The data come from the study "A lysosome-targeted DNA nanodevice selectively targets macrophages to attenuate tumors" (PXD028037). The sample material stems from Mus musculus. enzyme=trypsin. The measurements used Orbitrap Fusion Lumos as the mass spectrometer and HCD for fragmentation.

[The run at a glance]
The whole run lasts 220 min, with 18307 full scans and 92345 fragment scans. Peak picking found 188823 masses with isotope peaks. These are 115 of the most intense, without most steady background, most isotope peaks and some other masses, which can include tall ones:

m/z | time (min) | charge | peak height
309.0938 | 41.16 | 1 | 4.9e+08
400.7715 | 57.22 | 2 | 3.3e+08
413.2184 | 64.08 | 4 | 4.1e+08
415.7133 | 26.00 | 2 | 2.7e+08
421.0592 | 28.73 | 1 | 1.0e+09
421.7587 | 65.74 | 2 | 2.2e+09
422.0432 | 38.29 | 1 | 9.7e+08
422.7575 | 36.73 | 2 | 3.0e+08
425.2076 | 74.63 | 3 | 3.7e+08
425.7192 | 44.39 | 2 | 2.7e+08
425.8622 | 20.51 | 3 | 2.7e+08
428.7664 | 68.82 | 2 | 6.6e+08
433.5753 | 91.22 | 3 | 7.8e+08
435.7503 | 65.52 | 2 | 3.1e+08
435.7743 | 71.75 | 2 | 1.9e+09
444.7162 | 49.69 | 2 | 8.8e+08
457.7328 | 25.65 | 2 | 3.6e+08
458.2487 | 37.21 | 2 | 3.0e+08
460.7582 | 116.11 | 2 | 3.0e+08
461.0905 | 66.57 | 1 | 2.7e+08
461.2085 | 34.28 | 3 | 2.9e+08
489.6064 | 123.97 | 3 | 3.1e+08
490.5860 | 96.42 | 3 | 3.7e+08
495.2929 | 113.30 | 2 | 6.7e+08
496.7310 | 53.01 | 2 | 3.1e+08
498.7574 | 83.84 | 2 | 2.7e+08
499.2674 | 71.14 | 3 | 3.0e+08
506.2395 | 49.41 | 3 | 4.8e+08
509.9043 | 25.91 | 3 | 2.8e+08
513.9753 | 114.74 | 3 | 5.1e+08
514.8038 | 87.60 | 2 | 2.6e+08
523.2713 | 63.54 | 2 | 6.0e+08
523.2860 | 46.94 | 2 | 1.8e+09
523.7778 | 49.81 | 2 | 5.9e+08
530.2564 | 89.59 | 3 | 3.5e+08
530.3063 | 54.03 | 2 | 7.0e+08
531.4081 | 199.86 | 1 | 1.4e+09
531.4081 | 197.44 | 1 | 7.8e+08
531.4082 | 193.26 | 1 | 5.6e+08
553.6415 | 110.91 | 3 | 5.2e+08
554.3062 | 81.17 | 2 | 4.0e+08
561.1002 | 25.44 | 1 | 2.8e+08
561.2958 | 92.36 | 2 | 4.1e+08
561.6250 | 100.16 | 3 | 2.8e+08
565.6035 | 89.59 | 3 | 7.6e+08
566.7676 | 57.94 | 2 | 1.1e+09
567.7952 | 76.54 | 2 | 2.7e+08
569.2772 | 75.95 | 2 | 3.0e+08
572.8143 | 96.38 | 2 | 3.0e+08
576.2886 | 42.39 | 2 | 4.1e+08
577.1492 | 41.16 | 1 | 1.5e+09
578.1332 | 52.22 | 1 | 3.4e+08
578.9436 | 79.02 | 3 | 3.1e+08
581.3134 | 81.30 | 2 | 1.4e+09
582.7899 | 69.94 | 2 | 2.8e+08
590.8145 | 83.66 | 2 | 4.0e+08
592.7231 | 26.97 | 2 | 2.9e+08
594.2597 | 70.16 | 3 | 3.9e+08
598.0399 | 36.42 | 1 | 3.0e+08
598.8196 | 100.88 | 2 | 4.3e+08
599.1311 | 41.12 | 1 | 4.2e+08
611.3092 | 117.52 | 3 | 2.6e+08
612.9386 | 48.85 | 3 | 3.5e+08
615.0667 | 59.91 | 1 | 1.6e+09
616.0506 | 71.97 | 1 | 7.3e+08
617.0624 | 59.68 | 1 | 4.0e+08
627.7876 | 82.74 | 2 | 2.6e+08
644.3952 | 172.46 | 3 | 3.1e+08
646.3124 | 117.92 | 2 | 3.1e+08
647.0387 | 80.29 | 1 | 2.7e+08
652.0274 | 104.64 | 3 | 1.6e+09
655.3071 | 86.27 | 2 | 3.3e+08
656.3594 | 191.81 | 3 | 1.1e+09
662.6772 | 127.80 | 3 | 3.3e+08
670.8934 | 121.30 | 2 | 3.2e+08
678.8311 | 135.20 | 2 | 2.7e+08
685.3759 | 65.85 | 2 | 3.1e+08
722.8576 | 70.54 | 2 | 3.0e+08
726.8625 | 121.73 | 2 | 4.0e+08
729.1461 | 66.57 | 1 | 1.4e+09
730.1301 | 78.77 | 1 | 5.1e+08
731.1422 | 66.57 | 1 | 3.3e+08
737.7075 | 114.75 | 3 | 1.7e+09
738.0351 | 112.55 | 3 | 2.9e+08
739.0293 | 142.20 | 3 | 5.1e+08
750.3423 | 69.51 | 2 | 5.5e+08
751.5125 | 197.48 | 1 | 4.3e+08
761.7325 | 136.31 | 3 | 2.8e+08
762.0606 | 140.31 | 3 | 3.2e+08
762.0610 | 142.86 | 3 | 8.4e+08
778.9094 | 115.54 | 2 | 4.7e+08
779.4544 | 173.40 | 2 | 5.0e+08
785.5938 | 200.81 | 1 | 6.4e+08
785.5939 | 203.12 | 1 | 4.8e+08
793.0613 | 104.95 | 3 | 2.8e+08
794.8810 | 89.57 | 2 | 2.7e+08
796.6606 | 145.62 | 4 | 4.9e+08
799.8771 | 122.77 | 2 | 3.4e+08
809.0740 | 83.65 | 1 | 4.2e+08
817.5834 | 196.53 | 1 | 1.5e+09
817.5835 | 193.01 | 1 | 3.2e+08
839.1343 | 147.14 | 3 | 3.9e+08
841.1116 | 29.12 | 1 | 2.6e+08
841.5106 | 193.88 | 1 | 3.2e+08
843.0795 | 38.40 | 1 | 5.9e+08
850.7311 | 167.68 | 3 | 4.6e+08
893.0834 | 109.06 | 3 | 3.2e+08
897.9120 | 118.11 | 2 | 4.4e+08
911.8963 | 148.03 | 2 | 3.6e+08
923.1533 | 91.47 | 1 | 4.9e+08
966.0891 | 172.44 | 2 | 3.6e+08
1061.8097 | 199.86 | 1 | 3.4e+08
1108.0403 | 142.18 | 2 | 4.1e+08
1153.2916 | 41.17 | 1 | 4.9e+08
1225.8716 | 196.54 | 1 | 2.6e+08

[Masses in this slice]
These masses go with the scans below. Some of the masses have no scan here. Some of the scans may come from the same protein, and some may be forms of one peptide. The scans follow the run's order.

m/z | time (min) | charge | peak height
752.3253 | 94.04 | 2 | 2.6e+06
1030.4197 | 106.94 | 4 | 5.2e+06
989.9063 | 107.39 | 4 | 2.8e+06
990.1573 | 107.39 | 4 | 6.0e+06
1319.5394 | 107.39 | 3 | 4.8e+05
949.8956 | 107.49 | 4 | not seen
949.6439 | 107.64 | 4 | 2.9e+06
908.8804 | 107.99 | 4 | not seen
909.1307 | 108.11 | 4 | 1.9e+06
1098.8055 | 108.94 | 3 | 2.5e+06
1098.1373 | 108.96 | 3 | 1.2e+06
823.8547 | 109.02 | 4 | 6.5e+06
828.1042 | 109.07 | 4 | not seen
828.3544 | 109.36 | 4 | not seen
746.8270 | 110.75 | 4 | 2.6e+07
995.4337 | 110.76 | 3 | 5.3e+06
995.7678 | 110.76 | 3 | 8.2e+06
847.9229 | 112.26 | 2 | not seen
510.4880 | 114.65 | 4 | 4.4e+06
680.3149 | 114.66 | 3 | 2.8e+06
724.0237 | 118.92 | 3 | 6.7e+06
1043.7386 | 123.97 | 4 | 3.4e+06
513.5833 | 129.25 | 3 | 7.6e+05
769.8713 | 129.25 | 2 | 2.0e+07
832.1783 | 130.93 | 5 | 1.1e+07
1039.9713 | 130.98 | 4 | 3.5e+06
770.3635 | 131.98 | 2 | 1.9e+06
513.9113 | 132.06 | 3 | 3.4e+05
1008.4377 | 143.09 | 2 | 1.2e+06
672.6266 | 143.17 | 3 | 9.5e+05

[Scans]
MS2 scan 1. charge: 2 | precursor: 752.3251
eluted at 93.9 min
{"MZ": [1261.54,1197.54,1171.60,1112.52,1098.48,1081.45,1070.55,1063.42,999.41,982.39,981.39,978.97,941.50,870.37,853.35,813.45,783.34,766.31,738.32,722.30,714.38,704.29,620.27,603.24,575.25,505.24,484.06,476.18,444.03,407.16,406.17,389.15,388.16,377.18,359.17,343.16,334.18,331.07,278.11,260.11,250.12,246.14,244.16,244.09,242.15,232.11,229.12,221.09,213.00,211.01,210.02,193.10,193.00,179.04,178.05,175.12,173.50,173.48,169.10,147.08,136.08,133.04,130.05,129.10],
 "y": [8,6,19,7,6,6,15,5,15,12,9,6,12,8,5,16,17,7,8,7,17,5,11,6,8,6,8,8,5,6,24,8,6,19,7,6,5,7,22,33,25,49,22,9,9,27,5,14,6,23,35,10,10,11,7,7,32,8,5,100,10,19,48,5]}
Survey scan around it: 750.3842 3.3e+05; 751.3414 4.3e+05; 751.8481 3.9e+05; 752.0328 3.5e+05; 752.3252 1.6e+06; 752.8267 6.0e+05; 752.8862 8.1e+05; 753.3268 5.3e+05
Likeliest peptide: NYVDQYSEVC(cam)VQ
Confidence in the match: high, 99%
Alternatives: nothing close
From: Prosaposin (Psap, Q61207)
Annotated peaks:
y1 147.08
y2 246.14
y1-NH3 130.05
b2-H2O 260.11
a2 250.12
y3 406.17
b2 278.11
immonium C(cam) 133.04
b3 377.18
b6 783.34
b8 999.41
b8-NH3 982.39
b5 620.27
immonium Y 136.08
b8-H2O 981.39
int. DQ 244.09
int. SEVC(cam) 476.18
b7 870.37
y3-NH3 389.15
b6-NH3 766.31
b3-H2O 359.17
b5-NH3 603.24
b9-NH3 1081.45
b9 1098.48
y4 505.24
y3-H2O 388.16
int. VDQ 343.16
y6-NH3 704.29
y2-NH3 229.12

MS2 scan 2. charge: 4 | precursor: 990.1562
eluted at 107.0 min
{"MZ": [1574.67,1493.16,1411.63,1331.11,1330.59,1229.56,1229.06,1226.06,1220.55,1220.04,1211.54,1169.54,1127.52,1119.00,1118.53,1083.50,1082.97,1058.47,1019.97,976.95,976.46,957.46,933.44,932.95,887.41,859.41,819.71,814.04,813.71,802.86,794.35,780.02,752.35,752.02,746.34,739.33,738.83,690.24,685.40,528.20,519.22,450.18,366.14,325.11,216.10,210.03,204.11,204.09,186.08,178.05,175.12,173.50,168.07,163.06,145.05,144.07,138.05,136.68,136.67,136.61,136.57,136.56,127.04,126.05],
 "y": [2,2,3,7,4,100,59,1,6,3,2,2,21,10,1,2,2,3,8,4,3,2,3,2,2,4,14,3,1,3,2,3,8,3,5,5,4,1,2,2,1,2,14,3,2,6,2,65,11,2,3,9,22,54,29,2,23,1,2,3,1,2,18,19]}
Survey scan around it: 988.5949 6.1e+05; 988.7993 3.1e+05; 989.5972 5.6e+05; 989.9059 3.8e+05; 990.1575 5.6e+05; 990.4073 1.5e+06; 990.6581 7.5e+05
Likeliest peptide: TN(HexNAc2Hex8)SSFIQGFVDHVKEDC(cam)DR at M+1
Confidence in the match: fairly high, 90%
Alternatives: nothing close
From: Prosaposin (Psap, Q61207)
Annotated peaks:
Y1^2+ isotope 1229.56
HexNAc oxonium 204.09
Y1^2+ 1229.06
HexNAc fragment oxonium 138.05
HexNAc-2H2O oxonium 168.07
Y0^2+ 1127.52
Y1^3+ 819.71
HexHexNAc oxonium 366.14
HexNAc-H2O oxonium 186.08
Y0^3+ isotope 752.35
y17^2+ 1019.97
Y2^2+ isotope 1331.11
y12^2+ isotope 739.33
y12^2+ 738.83
y14^2+ 859.41
Y2^2+ 1330.59
y15^2+ isotope 933.44
y1 175.12
y13^2+ 802.86
y8 1058.47
Y0^3+ 752.02
Y3^2+ 1411.63
y16^2+ 976.46
y15^2+ 932.95
HexNAc fragment oxonium 144.07
Y2^3+ 887.41
Hex2HexNAc oxonium 528.20
y3 450.18
y13-NH3^2+ 794.35
b2 216.10
b5-H2O 519.22

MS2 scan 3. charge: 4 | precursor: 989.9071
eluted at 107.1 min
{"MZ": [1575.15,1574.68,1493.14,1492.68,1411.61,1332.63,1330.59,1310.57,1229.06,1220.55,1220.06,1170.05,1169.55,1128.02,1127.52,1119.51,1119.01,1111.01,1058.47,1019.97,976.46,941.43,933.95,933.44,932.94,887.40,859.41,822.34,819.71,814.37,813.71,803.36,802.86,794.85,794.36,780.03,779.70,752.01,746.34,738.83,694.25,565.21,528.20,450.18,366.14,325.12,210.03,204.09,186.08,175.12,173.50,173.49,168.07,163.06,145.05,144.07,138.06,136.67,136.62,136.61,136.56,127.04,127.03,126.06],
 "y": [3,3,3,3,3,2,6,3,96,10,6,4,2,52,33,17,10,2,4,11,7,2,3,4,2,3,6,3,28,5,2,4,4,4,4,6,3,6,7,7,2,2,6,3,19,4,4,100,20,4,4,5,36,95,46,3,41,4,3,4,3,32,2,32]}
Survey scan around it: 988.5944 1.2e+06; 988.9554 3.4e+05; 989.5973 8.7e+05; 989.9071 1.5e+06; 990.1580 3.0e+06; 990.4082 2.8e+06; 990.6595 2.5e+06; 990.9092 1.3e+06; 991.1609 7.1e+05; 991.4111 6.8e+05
Likeliest peptide: TN(HexNAc2Hex8)SSFIQGFVDHVKEDC(cam)DR
Confidence in the match: fairly high, 90%
Alternatives: nothing close
From: Prosaposin (Psap, Q61207)
Annotated peaks:
HexNAc oxonium 204.09
Y1^2+ 1229.06
Y0^2+ isotope 1128.02
HexNAc fragment oxonium 138.06
HexNAc-2H2O oxonium 168.07
Y0^2+ 1127.52
Y1^3+ 819.71
HexNAc-H2O oxonium 186.08
HexHexNAc oxonium 366.14
y17^2+ 1019.97
y12^2+ 738.83
y16^2+ 976.46
Y0^3+ 752.01
Y2^2+ 1330.59
y14^2+ 859.41
Hex2HexNAc oxonium 528.20
y13-NH3^2+ 794.36
y13^2+ isotope 803.36
y1 175.12
y15^2+ isotope 933.44
y13^2+ 802.86
y8 1058.47
Y2^3+ 887.40
HexNAc fragment oxonium 144.07
y3 450.18
y6 822.34
y4 565.21
y5 694.25
y15^2+ 932.94
Y3^3+ 941.43

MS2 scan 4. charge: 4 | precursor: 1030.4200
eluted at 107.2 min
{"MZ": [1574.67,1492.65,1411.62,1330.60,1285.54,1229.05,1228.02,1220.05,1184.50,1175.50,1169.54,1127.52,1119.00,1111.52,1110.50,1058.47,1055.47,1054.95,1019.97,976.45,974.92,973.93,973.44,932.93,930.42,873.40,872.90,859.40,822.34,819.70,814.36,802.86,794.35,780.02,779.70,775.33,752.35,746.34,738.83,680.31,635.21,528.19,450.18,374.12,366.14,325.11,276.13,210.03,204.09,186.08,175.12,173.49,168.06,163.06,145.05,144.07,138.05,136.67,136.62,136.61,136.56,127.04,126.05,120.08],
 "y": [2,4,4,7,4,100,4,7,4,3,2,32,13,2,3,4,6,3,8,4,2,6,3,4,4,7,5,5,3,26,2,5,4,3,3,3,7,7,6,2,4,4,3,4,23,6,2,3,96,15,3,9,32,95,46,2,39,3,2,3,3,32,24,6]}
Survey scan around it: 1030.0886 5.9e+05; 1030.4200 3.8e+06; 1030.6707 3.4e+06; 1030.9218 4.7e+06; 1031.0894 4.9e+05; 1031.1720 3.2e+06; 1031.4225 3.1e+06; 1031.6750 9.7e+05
Likeliest peptide: TN(HexNAc2Hex9)SSFIQGFVDHVKEDC(cam)DR
Confidence in the match: fairly high, 90%
Alternatives: nothing close
From: Prosaposin (Psap, Q61207)
Annotated peaks:
Y1^2+ 1229.05
HexNAc oxonium 204.09
HexNAc fragment oxonium 138.05
Y0^2+ 1127.52
HexNAc-2H2O oxonium 168.06
Y1^3+ 819.70
HexHexNAc oxonium 366.14
HexNAc-H2O oxonium 186.08
y17^2+ 1019.97
Y2^2+ 1330.60
b17-H2O^2+ 973.93
immonium F 120.08
y12^2+ 738.83
y14^2+ 859.40
y13^2+ 802.86
y8 1058.47
y13-NH3^2+ 794.35
y16^2+ 976.45
Y3^2+ 1411.62
y15^2+ 932.93
Y4^2+ 1492.65
Hex2HexNAc oxonium 528.19
y1 175.12
y3 450.18
y6 822.34
HexNAc fragment oxonium 144.07
y17^3+ 680.31

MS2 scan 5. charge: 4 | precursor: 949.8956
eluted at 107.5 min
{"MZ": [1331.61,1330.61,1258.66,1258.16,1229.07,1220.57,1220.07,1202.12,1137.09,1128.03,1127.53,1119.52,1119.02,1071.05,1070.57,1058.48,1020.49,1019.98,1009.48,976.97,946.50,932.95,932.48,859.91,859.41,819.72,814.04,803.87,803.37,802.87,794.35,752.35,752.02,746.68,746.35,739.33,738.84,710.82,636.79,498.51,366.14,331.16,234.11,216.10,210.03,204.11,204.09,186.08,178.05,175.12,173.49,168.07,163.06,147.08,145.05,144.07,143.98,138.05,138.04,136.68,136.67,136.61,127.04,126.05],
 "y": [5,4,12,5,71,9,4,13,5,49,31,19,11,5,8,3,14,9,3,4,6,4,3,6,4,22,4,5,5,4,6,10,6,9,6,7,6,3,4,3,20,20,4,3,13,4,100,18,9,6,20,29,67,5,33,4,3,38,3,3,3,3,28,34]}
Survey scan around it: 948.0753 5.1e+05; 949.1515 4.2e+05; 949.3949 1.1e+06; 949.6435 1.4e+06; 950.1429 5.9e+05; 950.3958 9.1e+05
Likeliest peptide: TN(HexNAc2Hex7)SSFIQGFVDHVKEDC(cam)DR at M+2
Confidence in the match: fairly high, 90%
Alternatives: nothing close
From: Prosaposin (Psap, Q61207)
Annotated peaks:
HexNAc oxonium 204.09
Y1^2+ 1229.07
Y0^2+ isotope 1128.03
HexNAc fragment oxonium 138.05
Y0^2+ 1127.53
HexNAc-2H2O oxonium 168.07
Y1^3+ 819.72
HexHexNAc oxonium 366.14
HexNAc-H2O oxonium 186.08
y17^2+ isotope 1020.49
Y0^3+ isotope 752.35
y17^2+ 1019.98
y12^2+ isotope 739.33
Y0^3+ 752.02
y13-NH3^2+ 794.35
y12^2+ 738.84
y1 175.12
y14^2+ isotope 859.91
y13^2+ 2nd isotope 803.87
y13^2+ isotope 803.37
Y2^2+ 1330.61
y13^2+ 802.87
y10^2+ 636.79
y14^2+ 859.41
y15^2+ 932.95
HexNAc fragment oxonium 144.07
y8 1058.48
b2 216.10

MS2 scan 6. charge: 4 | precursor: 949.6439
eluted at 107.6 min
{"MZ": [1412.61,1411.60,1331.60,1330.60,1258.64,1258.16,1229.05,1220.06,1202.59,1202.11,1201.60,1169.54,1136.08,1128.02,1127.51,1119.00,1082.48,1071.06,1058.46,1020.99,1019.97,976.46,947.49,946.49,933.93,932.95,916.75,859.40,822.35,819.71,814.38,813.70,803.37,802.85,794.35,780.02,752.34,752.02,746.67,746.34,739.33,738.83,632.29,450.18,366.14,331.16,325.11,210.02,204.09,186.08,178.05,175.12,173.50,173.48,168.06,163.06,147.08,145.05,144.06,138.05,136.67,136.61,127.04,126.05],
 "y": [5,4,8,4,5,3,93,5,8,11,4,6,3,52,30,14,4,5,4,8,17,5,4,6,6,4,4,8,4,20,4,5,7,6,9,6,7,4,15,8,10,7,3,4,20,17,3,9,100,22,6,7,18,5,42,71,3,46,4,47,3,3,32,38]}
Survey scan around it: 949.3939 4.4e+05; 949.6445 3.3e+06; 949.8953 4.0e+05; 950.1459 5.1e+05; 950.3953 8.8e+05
Likeliest peptide: TN(HexNAc2Hex7)SSFIQGFVDHVKEDC(cam)DR at M+1
Confidence in the match: fairly high, 90%
Alternatives: nothing close
From: Prosaposin (Psap, Q61207)
Annotated peaks:
HexNAc oxonium 204.09
Y1^2+ 1229.05
Y0^2+ isotope 1128.02
HexNAc fragment oxonium 138.05
HexNAc-2H2O oxonium 168.06
Y0^2+ 1127.51
HexNAc-H2O oxonium 186.08
HexHexNAc oxonium 366.14
Y1^3+ 819.71
y17^2+ 1019.97
y12^2+ isotope 739.33
y13-NH3^2+ 794.35
y14^2+ 859.40
y12^2+ 738.83
y1 175.12
y13^2+ 802.85
y16^2+ 976.46
Y3^2+ 1411.60
y6 822.35
y15^2+ 932.95
y8 1058.46
Y2^2+ 1330.60
Y0^3+ 752.02
y3 450.18
HexNAc fragment oxonium 144.06
b6-H2O 632.29

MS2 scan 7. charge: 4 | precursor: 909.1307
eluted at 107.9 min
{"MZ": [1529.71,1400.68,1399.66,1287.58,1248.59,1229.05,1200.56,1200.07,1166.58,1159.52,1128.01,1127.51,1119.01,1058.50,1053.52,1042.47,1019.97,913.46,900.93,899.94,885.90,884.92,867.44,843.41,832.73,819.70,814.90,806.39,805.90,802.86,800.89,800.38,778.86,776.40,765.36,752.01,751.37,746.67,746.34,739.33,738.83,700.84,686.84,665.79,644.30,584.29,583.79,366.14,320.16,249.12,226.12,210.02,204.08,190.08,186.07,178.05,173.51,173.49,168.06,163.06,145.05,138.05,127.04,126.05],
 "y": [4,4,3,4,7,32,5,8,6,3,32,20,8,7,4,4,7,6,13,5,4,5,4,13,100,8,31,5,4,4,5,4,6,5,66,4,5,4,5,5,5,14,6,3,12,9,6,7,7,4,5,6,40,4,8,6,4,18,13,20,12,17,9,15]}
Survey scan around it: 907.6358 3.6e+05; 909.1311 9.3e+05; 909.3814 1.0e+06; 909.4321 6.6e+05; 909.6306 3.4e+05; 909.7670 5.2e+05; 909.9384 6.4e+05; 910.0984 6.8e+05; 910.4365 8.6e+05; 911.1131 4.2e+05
Likeliest peptide: no confident match

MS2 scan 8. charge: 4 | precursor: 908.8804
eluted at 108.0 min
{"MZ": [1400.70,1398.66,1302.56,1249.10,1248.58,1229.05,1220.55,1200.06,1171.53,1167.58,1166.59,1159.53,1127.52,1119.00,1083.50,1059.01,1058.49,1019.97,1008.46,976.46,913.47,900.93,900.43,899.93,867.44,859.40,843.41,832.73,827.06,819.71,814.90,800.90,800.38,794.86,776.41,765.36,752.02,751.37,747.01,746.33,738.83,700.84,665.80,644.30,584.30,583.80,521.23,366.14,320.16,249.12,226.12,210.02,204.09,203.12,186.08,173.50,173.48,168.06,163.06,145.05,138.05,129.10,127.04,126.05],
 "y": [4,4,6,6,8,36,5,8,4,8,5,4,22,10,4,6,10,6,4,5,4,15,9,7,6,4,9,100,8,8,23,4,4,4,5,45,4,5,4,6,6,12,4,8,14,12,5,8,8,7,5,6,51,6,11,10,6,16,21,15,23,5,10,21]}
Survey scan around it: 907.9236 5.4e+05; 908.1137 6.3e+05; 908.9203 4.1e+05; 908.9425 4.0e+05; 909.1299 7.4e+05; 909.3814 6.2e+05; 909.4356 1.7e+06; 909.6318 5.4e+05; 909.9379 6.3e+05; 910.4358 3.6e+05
Likeliest peptide: TN(HexNAc2Hex6)SSFIQGFVDHVKEDC(cam)DR
Confidence in the match: fairly high, 90%
Alternatives: nothing close
From: Prosaposin (Psap, Q61207)
Annotated peaks:
HexNAc oxonium 204.09
Y1^2+ 1229.05
HexNAc fragment oxonium 138.05
Y0^2+ 1127.52
HexNAc-2H2O oxonium 168.06
HexNAc-H2O oxonium 186.08
HexHexNAc oxonium 366.14
Y1^3+ 819.71
y12^2+ 738.83
y17^2+ 1019.97
y8-NH3^2+ 521.23
y16^2+ 976.46
y14^2+ 859.40
Y2^4+ 665.80
Y0^3+ 752.02

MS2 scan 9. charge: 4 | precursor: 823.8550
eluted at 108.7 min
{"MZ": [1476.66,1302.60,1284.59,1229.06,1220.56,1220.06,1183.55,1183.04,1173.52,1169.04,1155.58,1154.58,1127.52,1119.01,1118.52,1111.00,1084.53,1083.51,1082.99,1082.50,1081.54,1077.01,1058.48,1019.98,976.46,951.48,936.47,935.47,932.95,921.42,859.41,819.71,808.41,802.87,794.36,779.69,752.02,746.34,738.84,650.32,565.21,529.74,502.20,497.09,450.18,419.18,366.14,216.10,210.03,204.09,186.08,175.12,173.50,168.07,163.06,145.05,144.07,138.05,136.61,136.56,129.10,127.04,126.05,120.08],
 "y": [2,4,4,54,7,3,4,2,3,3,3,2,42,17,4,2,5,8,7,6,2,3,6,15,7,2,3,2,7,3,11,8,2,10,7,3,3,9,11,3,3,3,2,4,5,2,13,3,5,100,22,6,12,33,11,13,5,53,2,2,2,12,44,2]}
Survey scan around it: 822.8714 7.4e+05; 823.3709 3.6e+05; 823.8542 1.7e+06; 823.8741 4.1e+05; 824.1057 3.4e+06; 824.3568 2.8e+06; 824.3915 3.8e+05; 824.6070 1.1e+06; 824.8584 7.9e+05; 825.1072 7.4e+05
Likeliest peptide: TNSSFIQGFVDHVKEDC(cam)DR plus an N-glycan near 1038 Da; its composition is open
Confidence in the match: fairly high, 90%
Alternatives: nothing close
From: Prosaposin (Psap, Q61207)
Annotated peaks:
HexNAc oxonium 204.09
Y1^2+ 1229.06
HexNAc fragment oxonium 138.05
Y0^2+ 1127.52
HexNAc-2H2O oxonium 168.07
HexNAc-H2O oxonium 186.08
y17^2+ 1019.98
HexHexNAc oxonium 366.14
y12^2+ 738.84
y14^2+ 859.41
y13^2+ 802.87
Y1^3+ 819.71
y16^2+ 976.46
y15^2+ 932.95
y13-NH3^2+ 794.36
y1 175.12
y8 1058.48
y3 450.18
HexNAc fragment oxonium 144.07
Y0^3+ 752.02
y4 565.21
b2 216.10
y7 921.42
y8^2+ 529.74
b6 650.32
y18^2+ 1077.01
y12 1476.66
b10 1081.54
immonium F 120.08

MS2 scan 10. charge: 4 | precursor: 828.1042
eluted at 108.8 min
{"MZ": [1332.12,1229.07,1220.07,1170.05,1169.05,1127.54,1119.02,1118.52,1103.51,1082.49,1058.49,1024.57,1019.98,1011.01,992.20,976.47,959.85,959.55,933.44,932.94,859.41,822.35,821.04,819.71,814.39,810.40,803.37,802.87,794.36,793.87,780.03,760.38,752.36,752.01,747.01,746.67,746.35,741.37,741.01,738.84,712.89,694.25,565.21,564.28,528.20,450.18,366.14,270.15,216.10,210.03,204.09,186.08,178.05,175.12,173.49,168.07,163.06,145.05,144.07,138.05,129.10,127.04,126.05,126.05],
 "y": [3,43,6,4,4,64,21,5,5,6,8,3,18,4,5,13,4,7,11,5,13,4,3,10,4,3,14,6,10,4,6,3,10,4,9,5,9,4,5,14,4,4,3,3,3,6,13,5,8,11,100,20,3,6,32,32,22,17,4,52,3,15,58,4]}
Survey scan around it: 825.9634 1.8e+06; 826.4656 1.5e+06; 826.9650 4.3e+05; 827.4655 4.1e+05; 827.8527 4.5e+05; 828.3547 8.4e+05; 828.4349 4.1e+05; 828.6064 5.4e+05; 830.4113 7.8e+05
Likeliest peptide: TN(HexNAc2Hex4)SSFIQGFVDHVKEDC(cam)DR at M+1
Confidence in the match: fairly high, 90%
Alternatives: nothing close
From: Prosaposin (Psap, Q61207)
Annotated peaks:
HexNAc oxonium 204.09
HexNAc fragment oxonium 138.05
Y1^2+ 1229.07
HexNAc-2H2O oxonium 168.07
HexNAc-H2O oxonium 186.08
y17^2+ 1019.98
y12^2+ 738.84
y13^2+ isotope 803.37
y14^2+ 859.41
HexHexNAc oxonium 366.14
y16^2+ 976.47
y15^2+ isotope 933.44
Y1^3+ 819.71
y13-NH3^2+ 794.36
y8 1058.49
b2 216.10
y1 175.12
y13^2+ 802.87
y3 450.18
y15^2+ 932.94
HexNAc fragment oxonium 144.07
y5 694.25
Y0^3+ 752.01
y6 822.35
Hex2HexNAc oxonium 528.20
y4 565.21

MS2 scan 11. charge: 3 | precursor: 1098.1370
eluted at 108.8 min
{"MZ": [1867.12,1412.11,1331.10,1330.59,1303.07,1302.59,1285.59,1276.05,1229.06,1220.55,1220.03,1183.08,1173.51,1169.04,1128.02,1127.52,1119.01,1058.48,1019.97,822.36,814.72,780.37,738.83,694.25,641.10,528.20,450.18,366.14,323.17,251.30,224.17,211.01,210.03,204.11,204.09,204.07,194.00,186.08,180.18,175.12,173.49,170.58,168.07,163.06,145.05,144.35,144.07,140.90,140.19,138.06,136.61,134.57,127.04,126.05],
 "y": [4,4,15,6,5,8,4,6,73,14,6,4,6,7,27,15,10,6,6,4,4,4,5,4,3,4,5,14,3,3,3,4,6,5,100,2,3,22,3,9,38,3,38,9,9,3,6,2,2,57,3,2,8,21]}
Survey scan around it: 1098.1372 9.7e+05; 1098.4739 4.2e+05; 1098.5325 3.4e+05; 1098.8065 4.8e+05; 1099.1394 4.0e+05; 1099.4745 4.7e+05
Likeliest peptide: TNSSFIQGFVDHVKEDC(cam)DR with an N-glycan of about 1038 Da, composition not settled
Confidence in the match: fairly high, 90%
Alternatives: nothing close
From: Prosaposin (Psap, Q61207)
Annotated peaks:
HexNAc oxonium 204.09
Y1^2+ 1229.06
HexNAc fragment oxonium 138.06
HexNAc-2H2O oxonium 168.07
Y0^2+ isotope 1128.02
HexNAc-H2O oxonium 186.08
Y0^2+ 1127.52
Y2^2+ isotope 1331.10
HexHexNAc oxonium 366.14
y1 175.12
y8 1058.48
HexNAc fragment oxonium 144.07
y9 1173.51
Y2^2+ 1330.59
y17^2+ 1019.97
y3 450.18
y12^2+ 738.83
y5 694.25
Hex2HexNAc oxonium 528.20

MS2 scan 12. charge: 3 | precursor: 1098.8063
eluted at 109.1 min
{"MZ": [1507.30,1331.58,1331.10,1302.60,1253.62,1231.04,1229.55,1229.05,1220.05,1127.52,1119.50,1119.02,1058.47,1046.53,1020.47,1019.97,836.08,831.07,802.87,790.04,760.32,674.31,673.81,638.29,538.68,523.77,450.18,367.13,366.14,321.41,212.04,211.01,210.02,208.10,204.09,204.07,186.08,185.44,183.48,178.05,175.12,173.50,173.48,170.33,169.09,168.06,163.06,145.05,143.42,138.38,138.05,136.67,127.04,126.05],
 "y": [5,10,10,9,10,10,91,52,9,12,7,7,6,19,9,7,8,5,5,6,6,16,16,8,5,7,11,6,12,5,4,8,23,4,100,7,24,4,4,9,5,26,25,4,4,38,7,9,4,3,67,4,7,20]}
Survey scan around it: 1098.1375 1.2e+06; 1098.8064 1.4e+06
Likeliest peptide: TNSSFIQGFVDHVKEDC(cam)DR with an N-glycan of about 1038 Da, composition not settled, taking the precursor as the M+2 isotope peak
Confidence in the match: fairly high, 90%
Alternatives: nothing close
From: Prosaposin (Psap, Q61207)
Annotated peaks:
HexNAc oxonium 204.09
Y1^2+ isotope 1229.55
HexNAc fragment oxonium 138.05
Y1^2+ 1229.05
HexNAc-2H2O oxonium 168.06
HexNAc-H2O oxonium 186.08
Y0^2+ 1127.52
HexHexNAc oxonium 366.14
y3 450.18
y17^2+ isotope 1020.47
y17^2+ 1019.97
y8 1058.47
y1 175.12
y13^2+ 802.87

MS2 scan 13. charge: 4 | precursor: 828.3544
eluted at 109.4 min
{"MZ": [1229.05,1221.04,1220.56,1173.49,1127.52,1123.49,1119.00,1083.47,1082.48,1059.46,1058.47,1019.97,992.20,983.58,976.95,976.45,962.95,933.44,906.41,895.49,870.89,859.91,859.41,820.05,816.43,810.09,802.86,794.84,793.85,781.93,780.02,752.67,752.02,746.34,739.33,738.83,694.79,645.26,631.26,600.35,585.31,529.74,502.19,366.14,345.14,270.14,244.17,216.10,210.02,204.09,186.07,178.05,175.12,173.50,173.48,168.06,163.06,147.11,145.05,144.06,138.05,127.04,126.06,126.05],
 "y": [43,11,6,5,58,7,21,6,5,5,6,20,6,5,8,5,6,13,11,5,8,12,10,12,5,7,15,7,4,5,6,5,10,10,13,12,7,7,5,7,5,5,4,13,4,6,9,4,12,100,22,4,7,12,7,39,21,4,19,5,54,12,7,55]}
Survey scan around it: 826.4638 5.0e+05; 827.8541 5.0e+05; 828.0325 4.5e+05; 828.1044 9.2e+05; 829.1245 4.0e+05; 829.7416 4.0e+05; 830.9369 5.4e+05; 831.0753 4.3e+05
Likeliest peptide: TN(HexNAc2Hex4)SSFIQGFVDHVKEDC(cam)DR at M+2
Confidence in the match: fairly high, 90%
Alternatives: nothing close
From: Prosaposin (Psap, Q61207)
Annotated peaks:
HexNAc oxonium 204.09
Y0^2+ 1127.52
HexNAc fragment oxonium 138.05
Y1^2+ 1229.05
HexNAc-2H2O oxonium 168.06
HexNAc-H2O oxonium 186.07
y17^2+ 1019.97
y13^2+ 802.86
HexHexNAc oxonium 366.14
y12^2+ isotope 739.33
y12^2+ 738.83
y14^2+ isotope 859.91
y14^2+ 859.41
Y0^3+ 752.02
y16^2+ isotope 976.95
y1 175.12
y8 1058.47
y16^2+ 976.45
y9 1173.49
y8^2+ 529.74
HexNAc fragment oxonium 144.06
y13-H2O^2+ 793.85
b2 216.10

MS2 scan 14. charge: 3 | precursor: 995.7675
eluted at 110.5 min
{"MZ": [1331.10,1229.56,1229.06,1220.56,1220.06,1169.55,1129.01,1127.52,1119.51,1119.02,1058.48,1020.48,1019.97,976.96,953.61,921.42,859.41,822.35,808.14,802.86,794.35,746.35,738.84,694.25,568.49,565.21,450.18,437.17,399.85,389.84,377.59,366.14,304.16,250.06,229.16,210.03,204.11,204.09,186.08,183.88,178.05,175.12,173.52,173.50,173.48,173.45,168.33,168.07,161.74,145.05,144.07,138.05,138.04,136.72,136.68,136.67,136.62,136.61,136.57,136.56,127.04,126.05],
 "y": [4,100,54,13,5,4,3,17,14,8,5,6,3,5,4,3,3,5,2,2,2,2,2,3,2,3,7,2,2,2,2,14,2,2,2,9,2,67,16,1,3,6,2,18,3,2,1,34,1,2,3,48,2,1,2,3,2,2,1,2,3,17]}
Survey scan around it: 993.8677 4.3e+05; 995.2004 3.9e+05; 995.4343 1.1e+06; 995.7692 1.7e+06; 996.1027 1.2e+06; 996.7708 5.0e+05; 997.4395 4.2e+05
Likeliest peptide: TN(HexNAc2Hex2)SSFIQGFVDHVKEDC(cam)DR at M+1
Confidence in the match: fairly high, 90%
Alternatives: nothing close
From: Prosaposin (Psap, Q61207)
Annotated peaks:
Y1^2+ isotope 1229.56
HexNAc oxonium 204.09
Y1^2+ 1229.06
HexNAc fragment oxonium 138.05
HexNAc-2H2O oxonium 168.07
Y0^2+ 1127.52
HexNAc-H2O oxonium 186.08
HexHexNAc oxonium 366.14
y3 450.18
y1 175.12
y17^2+ isotope 1020.48
y8 1058.48
y6 822.35
y14^2+ 859.41
HexNAc fragment oxonium 144.07
y7 921.42
y5 694.25
y4 565.21
y17^2+ 1019.97
y13^2+ 802.86
y13-NH3^2+ 794.35
y12^2+ 738.84

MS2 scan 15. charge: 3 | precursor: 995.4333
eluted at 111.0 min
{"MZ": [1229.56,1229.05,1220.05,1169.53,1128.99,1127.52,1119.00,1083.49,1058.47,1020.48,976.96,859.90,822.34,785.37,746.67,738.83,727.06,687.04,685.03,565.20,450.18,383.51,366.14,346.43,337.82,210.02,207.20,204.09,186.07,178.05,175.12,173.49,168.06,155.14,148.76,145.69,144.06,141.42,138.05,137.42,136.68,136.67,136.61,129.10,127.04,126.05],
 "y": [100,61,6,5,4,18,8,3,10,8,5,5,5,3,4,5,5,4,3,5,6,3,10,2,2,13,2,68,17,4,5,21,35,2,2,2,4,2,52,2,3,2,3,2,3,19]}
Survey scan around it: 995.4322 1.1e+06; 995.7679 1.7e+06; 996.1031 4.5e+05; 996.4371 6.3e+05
Likeliest peptide: TN(HexNAc2Hex2)SSFIQGFVDHVKEDC(cam)DR
Confidence in the match: fairly high, 90%
Alternatives: nothing close
From: Prosaposin (Psap, Q61207)
Annotated peaks:
Y1^2+ isotope 1229.56
HexNAc oxonium 204.09
Y1^2+ 1229.05
HexNAc fragment oxonium 138.05
HexNAc-2H2O oxonium 168.06
Y0^2+ 1127.52
HexNAc-H2O oxonium 186.07
HexHexNAc oxonium 366.14
y8 1058.47
y3 450.18
y6 822.34
y1 175.12
y4 565.20
y12^2+ 738.83
HexNAc fragment oxonium 144.06

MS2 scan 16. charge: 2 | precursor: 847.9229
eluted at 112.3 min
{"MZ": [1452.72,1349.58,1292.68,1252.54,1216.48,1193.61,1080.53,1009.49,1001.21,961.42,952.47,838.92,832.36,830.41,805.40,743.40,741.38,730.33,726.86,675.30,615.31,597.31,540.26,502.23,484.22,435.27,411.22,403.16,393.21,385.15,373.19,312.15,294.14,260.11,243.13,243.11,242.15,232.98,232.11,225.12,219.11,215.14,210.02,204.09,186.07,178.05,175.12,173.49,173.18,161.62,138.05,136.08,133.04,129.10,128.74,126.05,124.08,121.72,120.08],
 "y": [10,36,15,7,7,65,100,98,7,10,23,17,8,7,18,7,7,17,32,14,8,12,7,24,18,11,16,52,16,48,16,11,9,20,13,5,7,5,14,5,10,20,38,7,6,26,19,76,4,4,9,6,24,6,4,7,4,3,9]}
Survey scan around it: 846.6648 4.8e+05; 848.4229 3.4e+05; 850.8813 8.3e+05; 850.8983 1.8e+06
Likeliest peptide: EIC(cam)VLAGFC(cam)NEVKR
Confidence in the match: high, 99%
Alternatives: nothing close
From: Prosaposin (Psap, Q61207)
Annotated peaks:
y9 1080.53
y8 1009.49
y10 1193.61
b3 403.16
b3-H2O 385.15
y12^2+ 726.86
immonium C(cam) 133.04
b4 502.23
y7 952.47
a2 215.14
int. C(cam)V 260.11
y1 175.12
b4-H2O 484.22
y6 805.40
precursor-H2O^2+ 838.92
int. IC(cam)V 373.19
y11 1292.68
int. C(cam)V-CO 232.11
b2 243.13
y10^2+ 597.31
y12 1452.72
immonium F 120.08
int. LAG 242.15
b2-H2O 225.12
Likely also present: FAQPGSFEYEYAMR (2+, m/z 848.38): b2 219.11, y4 540.26, y6 832.36, y10 1252.54, y11 1349.58

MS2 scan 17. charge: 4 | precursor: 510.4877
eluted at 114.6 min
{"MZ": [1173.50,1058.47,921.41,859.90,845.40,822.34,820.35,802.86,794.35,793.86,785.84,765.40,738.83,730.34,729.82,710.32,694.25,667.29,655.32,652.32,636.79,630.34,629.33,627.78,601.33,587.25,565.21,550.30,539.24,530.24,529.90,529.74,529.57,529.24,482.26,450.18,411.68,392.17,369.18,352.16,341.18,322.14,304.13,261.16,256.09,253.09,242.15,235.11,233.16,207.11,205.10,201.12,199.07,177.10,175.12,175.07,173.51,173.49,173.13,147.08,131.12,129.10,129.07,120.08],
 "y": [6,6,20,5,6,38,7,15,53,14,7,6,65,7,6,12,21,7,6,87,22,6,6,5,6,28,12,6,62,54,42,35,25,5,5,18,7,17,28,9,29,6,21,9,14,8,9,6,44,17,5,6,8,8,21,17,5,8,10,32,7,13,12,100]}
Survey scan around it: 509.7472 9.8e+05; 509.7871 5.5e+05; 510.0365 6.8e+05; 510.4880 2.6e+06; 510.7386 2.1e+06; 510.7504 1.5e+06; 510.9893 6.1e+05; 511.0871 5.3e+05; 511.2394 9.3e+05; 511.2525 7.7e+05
Likeliest peptide: SSFIQGFVDHVKEDC(cam)DR
Confidence in the match: high, 99%
Alternatives: nothing close
From: Prosaposin (Psap, Q61207)
Annotated peaks:
immonium F 120.08
y12^2+ 738.83
y13-NH3^2+ 794.35
int. FI-CO 233.16
y6 822.34
y8^2+ 529.74
a2 147.08
y9^2+ 587.25
y10^2+ 636.79
y1 175.12
b3-H2O 304.13
y5 694.25
y7 921.41
y3 450.18
int. SF-CO 207.11
b2 175.07
y13^2+ 802.86
y13-H2O^2+ 793.86
y4 565.21
y11^2+ 710.32
int. FI 261.16
int. VDH 352.16
int. IQ 242.15
int. GF-CO 177.10
int. DH 253.09
y6^2+ 411.68
y9 1173.50
y12-H2O^2+ 729.82
int. SF 235.11
y8 1058.47
b3 322.14
y10-H2O^2+ 627.78
int. GF 205.10

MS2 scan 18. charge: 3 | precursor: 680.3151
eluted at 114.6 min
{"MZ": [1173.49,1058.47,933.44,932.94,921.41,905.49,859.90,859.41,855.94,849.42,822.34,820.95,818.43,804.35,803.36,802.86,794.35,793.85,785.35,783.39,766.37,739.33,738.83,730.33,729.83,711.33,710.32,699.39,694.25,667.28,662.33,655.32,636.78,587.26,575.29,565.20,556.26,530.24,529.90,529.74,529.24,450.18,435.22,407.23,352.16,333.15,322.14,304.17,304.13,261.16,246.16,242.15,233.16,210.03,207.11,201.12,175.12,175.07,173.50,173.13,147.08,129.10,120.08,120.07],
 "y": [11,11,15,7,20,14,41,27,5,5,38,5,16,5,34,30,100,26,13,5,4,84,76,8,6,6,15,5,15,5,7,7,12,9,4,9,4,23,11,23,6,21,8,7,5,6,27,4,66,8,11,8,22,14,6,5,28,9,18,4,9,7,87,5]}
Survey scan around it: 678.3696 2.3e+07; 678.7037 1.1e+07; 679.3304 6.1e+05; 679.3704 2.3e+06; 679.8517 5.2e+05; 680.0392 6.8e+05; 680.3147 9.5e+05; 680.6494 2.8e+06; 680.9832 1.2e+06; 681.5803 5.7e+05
Same neutral mass as scan 17, at another charge and at about the same time. Recurring here: scan 17's y8, y8^2+, y9, y9^2+, y10^2+, y11^2+, y12^2+ and y13^2+.
Likeliest peptide: SSFIQGFVDHVKEDC(cam)DR
Confidence in the match: high, 99%
Alternatives: nothing close
From: Prosaposin (Psap, Q61207)
Annotated peaks:
y13-NH3^2+ 794.35
immonium F 120.08
y12^2+ isotope 739.33
y12^2+ 738.83
b3-H2O 304.13
y14^2+ isotope 859.90
y6 822.34
y13^2+ isotope 803.36
y13^2+ 802.86
y1 175.12
y14^2+ 859.41
b3 322.14
y13-H2O^2+ 793.85
y8^2+ isotope 530.24
y8^2+ 529.74
int. FI-CO 233.16
y3 450.18
y7 921.41
y5 694.25
y11^2+ 710.32
y10^2+ 636.78
y8 1058.47
y9 1173.49
b2 175.07
a2 147.08
y4 565.20
y9^2+ 587.26
b4 435.22
int. IQ 242.15
int. FI 261.16
y12-H2O^2+ isotope 730.33
a4 407.23
y15^2+ 932.94
int. QGF 333.15
y12-H2O^2+ 729.83
int. VDH 352.16
b8-NH3 849.42
int. GFV 304.17

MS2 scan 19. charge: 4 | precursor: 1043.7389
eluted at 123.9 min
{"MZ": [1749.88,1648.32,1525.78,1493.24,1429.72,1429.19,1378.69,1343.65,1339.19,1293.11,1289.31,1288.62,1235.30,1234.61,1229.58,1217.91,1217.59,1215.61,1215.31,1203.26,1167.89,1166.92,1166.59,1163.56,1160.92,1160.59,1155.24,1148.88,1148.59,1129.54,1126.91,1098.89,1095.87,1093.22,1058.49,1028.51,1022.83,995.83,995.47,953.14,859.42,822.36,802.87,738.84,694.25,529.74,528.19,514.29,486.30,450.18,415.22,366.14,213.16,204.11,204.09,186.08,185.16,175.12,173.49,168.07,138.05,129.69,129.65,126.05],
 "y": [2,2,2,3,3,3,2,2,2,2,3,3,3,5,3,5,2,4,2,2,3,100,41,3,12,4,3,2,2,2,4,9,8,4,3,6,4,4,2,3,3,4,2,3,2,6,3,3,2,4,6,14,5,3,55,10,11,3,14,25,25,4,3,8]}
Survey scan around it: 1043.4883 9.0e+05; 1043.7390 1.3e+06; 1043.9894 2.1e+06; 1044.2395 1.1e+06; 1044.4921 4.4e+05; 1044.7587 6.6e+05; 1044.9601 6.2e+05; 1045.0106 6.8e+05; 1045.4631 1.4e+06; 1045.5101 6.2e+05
Likeliest peptide: LVSDVQTAVKTNSSFIQGFVDHVKEDC(cam)DR with an N-glycan of about 876 Da, composition not settled, taking the precursor as the M+1 isotope peak
Confidence in the match: fairly high, 90%
Alternatives: nothing close
From: Prosaposin (Psap, Q61207)
Annotated peaks:
Y1^3+ isotope 1166.92
HexNAc oxonium 204.09
Y1^3+ 1166.59
HexNAc fragment oxonium 138.05
HexNAc-2H2O oxonium 168.07
HexHexNAc oxonium 366.14
a2 185.16
HexNAc-H2O oxonium 186.08
Y0^3+ 1098.89
y8^2+ 529.74
b4 415.22
b2 213.16
y6 822.36
y3 450.18
b5 514.29
y12^2+ 738.84
y14^2+ 859.42
Hex2HexNAc oxonium 528.19
y1 175.12
y8 1058.49
a5 486.30
y5 694.25
y13^2+ 802.87

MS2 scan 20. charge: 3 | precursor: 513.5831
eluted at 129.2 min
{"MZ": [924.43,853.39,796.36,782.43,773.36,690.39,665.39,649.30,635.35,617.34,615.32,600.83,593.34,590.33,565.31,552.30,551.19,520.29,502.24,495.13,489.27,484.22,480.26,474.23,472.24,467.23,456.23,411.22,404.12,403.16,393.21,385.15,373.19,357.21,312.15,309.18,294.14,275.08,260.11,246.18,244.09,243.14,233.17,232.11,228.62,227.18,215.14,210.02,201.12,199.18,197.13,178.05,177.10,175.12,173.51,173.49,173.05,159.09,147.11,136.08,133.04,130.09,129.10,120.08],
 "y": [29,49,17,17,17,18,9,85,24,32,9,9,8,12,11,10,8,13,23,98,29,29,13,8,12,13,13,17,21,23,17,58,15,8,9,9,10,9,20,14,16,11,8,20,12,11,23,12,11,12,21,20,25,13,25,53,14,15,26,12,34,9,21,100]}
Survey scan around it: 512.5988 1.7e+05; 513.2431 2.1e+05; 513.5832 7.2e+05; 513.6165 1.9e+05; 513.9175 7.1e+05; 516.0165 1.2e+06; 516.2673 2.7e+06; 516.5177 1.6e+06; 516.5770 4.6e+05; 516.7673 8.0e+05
Compared with scan 16, the neutral mass is about 156.10 Da lighter. The peaks in common include that scan's b2, b3 and b4. Moved by the same mass: that scan's y6 to 649.30 (y5 here), y7 to 796.36 (y6 here), y8 to 853.39 (y7 here), y9 to 924.43 (y8 here).
Likeliest peptide: EIC(cam)VLAGFC(cam)NEVK
Confidence in the match: high, 99%
Alternatives: nothing close
From: Prosaposin (Psap, Q61207)
Annotated peaks:
immonium F 120.08
y5 649.30
b3-H2O 385.15
y7 853.39
immonium C(cam) 133.04
b4-H2O 484.22
y8 924.43
y4 489.27
y1 147.11
a2 215.14
b4 502.24
b3 403.16
y1-H2O 129.10
int. C(cam)NE 404.12
int. C(cam)V 260.11
int. C(cam)V-CO 232.11
y6 796.36
int. NE 244.09
int. IC(cam)V 373.19
y2 246.18
y4-NH3 472.24
b2 243.14
b5 615.32
y1-NH3 130.09
y3-H2O 357.21
int. FC(cam)NE 551.19

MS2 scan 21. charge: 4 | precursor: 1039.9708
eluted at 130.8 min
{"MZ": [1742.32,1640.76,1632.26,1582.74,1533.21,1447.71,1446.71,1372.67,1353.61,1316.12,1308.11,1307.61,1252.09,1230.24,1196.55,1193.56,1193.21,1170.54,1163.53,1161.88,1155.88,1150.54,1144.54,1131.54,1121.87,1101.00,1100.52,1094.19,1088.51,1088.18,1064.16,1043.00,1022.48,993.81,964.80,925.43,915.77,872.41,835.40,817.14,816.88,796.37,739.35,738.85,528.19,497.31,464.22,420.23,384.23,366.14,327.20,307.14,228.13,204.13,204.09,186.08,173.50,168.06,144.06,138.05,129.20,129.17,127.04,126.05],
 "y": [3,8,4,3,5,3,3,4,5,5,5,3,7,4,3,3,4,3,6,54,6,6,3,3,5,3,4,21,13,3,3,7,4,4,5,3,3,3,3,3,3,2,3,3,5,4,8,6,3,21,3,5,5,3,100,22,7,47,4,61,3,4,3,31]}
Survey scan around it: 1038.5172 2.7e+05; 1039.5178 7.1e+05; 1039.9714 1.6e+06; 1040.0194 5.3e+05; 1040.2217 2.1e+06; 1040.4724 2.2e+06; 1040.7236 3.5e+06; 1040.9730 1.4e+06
Likeliest peptide: TNSSFIQGFVDHVKEDC(cam)DRLGPGVSDIC(cam)K, glycosylated (about 876 Da of glycan, composition uncertain)
Confidence in the match: fairly high, 90%
Alternatives: nothing close
From: Prosaposin (Psap, Q61207)
Annotated peaks:
HexNAc oxonium 204.09
HexNAc fragment oxonium 138.05
Y1^3+ 1161.88
HexNAc-2H2O oxonium 168.06
HexNAc-H2O oxonium 186.08
Y0^3+ 1094.19
HexHexNAc oxonium 366.14
Y0^2+ 1640.76
b22^2+ 1252.09
y18^2+ 1043.00
y3 420.23
y23-NH3^2+ isotope 1308.11
y27^2+ 1533.21
y23^2+ 1316.12
Hex2HexNAc oxonium 528.19
y2 307.14
HexNAc fragment oxonium 144.06
y27^3+ 1022.48
y19^2+ 1100.52
y24^2+ 1372.67
y13^2+ isotope 739.35
y13^2+ 738.85
b11 1196.55
y23-NH3^2+ 1307.61
b8 835.40
Y1^2+ 1742.32
y14^2+ 796.37

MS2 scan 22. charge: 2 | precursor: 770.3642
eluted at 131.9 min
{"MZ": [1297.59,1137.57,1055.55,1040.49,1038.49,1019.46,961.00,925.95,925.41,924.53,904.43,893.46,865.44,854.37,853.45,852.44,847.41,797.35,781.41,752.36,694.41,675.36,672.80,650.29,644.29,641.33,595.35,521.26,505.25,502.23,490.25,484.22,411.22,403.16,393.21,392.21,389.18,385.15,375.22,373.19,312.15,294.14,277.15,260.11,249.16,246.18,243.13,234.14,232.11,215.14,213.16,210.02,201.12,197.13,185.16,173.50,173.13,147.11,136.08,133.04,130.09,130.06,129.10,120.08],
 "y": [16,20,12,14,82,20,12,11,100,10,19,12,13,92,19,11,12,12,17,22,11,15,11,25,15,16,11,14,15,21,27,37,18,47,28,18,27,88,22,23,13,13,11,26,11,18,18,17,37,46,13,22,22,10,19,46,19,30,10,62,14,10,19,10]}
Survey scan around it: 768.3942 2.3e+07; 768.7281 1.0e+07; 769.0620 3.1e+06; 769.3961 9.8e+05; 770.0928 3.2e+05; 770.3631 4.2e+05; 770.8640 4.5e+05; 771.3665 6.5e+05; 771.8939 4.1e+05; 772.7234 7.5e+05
Relative to scan 20, the neutral mass is about 0.99 Da heavier. Shared peaks include that scan's b2, b3, b4, y1 and y2. Moved by the same mass: that scan's y4 to 490.25, y5 to 650.29, y6 to 797.35, y7 to 854.37, y8 to 925.41.
Likeliest peptide: EIC(cam)VLAGFC(cam)N(deam)EVK
Confidence in the match: high, 99%
Alternatives: nothing close
From: Prosaposin (Psap, Q61207)
Annotated peaks:
y8 925.41
y7 854.37
b3-H2O 385.15
y9 1038.49
immonium C(cam) 133.04
b3 403.16
a2 215.14
b4-H2O 484.22
int. C(cam)V-CO 232.11
y1 147.11
y4 490.25
int. C(cam)V 260.11
y5 650.29
int. IC(cam)V 373.19
y3 375.22
b4 502.23
y10 1137.57
y1-H2O 129.10
int. VL-CO 185.16
y2 246.18
b2 243.13
y11 1297.59
y1-NH3 130.09
int. VL 213.16
y6 797.35
immonium F 120.08

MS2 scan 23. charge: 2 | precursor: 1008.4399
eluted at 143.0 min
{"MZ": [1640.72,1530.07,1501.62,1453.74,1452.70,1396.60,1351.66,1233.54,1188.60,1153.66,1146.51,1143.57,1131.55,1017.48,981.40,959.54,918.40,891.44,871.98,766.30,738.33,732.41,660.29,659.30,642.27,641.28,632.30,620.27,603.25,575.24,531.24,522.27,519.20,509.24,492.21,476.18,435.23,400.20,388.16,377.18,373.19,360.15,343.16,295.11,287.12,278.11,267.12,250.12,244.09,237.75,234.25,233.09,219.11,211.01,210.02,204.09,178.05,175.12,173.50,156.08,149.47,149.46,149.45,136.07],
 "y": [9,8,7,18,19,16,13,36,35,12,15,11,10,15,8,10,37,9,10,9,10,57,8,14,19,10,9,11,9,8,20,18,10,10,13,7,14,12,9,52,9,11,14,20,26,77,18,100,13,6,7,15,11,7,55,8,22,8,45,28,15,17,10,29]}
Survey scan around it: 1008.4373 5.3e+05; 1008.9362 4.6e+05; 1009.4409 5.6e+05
Relative to scan 1, the neutral mass is about 512.23 Da heavier. Shared peaks include that scan's b2, b3 and b5. Moved by the same mass: scan 1's y1 to 659.30 (y5 here), y3 to 918.40 (y7 here), y4 to 1017.48 (y8 here).
Likeliest peptide: NYVDQYSEVC(cam)VQMLMH
Confidence in the match: high, 99%
Alternatives: nothing close
From: Prosaposin (Psap, Q61207)
Annotated peaks:
a2 250.12
b2 278.11
b3 377.18
y7 918.40
y10 1233.54
immonium Y 136.07
y1 156.08
y2 287.12
y4 531.24
y5-NH3 642.27
y11 1396.60
y8 1017.48
y9 1146.51
y5 659.30
int. VDQ 343.16
b4 492.21
int. DQ 244.09
y3 400.20
b3-NH3 360.15
b5 620.27
int. C(cam)VQM 519.20
y8^2+ 509.24
int. C(cam)VQ 388.16
int. QML 373.19
b6-NH3 766.30
b8-H2O 981.40
int. SEVC(cam) 476.18

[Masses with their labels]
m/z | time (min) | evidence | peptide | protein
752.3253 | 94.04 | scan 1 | NYVDQYSEVC(cam)VQ | Psap
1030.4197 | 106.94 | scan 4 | TN(HexNAc2Hex9)SSFIQGFVDHVKEDC(cam)DR | Psap
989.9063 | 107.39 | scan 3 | TN(HexNAc2Hex8)SSFIQGFVDHVKEDC(cam)DR | Psap
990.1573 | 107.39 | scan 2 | TN(HexNAc2Hex8)SSFIQGFVDHVKEDC(cam)DR at M+1 | Psap
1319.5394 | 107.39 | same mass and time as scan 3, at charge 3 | TN(HexNAc2Hex8)SSFIQGFVDHVKEDC(cam)DR | Psap
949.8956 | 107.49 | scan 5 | TN(HexNAc2Hex7)SSFIQGFVDHVKEDC(cam)DR at M+2 | Psap
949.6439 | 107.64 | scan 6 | TN(HexNAc2Hex7)SSFIQGFVDHVKEDC(cam)DR at M+1 | Psap
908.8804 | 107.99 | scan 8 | TN(HexNAc2Hex6)SSFIQGFVDHVKEDC(cam)DR | Psap
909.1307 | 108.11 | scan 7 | unlabelled | -
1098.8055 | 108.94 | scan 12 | TNSSFIQGFVDHVKEDC(cam)DR plus an N-glycan near 1038 Da; its composition is open, taking the precursor as the M+2 isotope peak | Psap
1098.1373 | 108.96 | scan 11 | TNSSFIQGFVDHVKEDC(cam)DR with an N-glycan of about 1038 Da, composition not settled | Psap
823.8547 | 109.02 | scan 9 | TNSSFIQGFVDHVKEDC(cam)DR plus an N-glycan near 1038 Da; its composition is open | Psap
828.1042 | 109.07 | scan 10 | TN(HexNAc2Hex4)SSFIQGFVDHVKEDC(cam)DR at M+1 | Psap
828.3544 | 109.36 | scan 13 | TN(HexNAc2Hex4)SSFIQGFVDHVKEDC(cam)DR at M+2 | Psap
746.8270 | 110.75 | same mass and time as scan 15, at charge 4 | TN(HexNAc2Hex2)SSFIQGFVDHVKEDC(cam)DR | Psap
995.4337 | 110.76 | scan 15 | TN(HexNAc2Hex2)SSFIQGFVDHVKEDC(cam)DR | Psap
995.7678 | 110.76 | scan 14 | TN(HexNAc2Hex2)SSFIQGFVDHVKEDC(cam)DR at M+1 | Psap
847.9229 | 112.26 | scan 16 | EIC(cam)VLAGFC(cam)NEVKR | Psap
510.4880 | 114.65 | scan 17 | SSFIQGFVDHVKEDC(cam)DR | Psap
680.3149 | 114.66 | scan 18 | SSFIQGFVDHVKEDC(cam)DR | Psap
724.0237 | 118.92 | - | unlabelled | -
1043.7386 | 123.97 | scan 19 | LVSDVQTAVKTNSSFIQGFVDHVKEDC(cam)DR carrying about 876 Da of N-glycan of unsettled composition, taking the precursor as the M+1 isotope peak | Psap
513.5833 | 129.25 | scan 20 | EIC(cam)VLAGFC(cam)NEVK | Psap
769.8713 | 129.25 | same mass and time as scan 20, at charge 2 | EIC(cam)VLAGFC(cam)NEVK | Psap
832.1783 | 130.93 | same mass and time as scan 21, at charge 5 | TNSSFIQGFVDHVKEDC(cam)DRLGPGVSDIC(cam)K plus an N-glycan near 876 Da; its composition is open | Psap
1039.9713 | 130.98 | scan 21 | TNSSFIQGFVDHVKEDC(cam)DRLGPGVSDIC(cam)K carrying about 876 Da of N-glycan of unsettled composition | Psap
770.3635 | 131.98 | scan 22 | EIC(cam)VLAGFC(cam)N(deam)EVK | Psap
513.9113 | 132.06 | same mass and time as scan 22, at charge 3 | EIC(cam)VLAGFC(cam)N(deam)EVK | Psap
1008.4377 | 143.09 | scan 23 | NYVDQYSEVC(cam)VQMLMH | Psap
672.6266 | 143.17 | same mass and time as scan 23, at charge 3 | NYVDQYSEVC(cam)VQMLMH | Psap

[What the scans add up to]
- Scans 1, 2, 3, 4, 5, 6, 8, 9, 10, 11, 12, 13, 14, 15, 16, 17, 18, 19, 20, 21, 22 and 23: 8 peptides of Prosaposin (Psap, Q61207). These scans cover residues 203-257 and 265-278 of its 557 residues.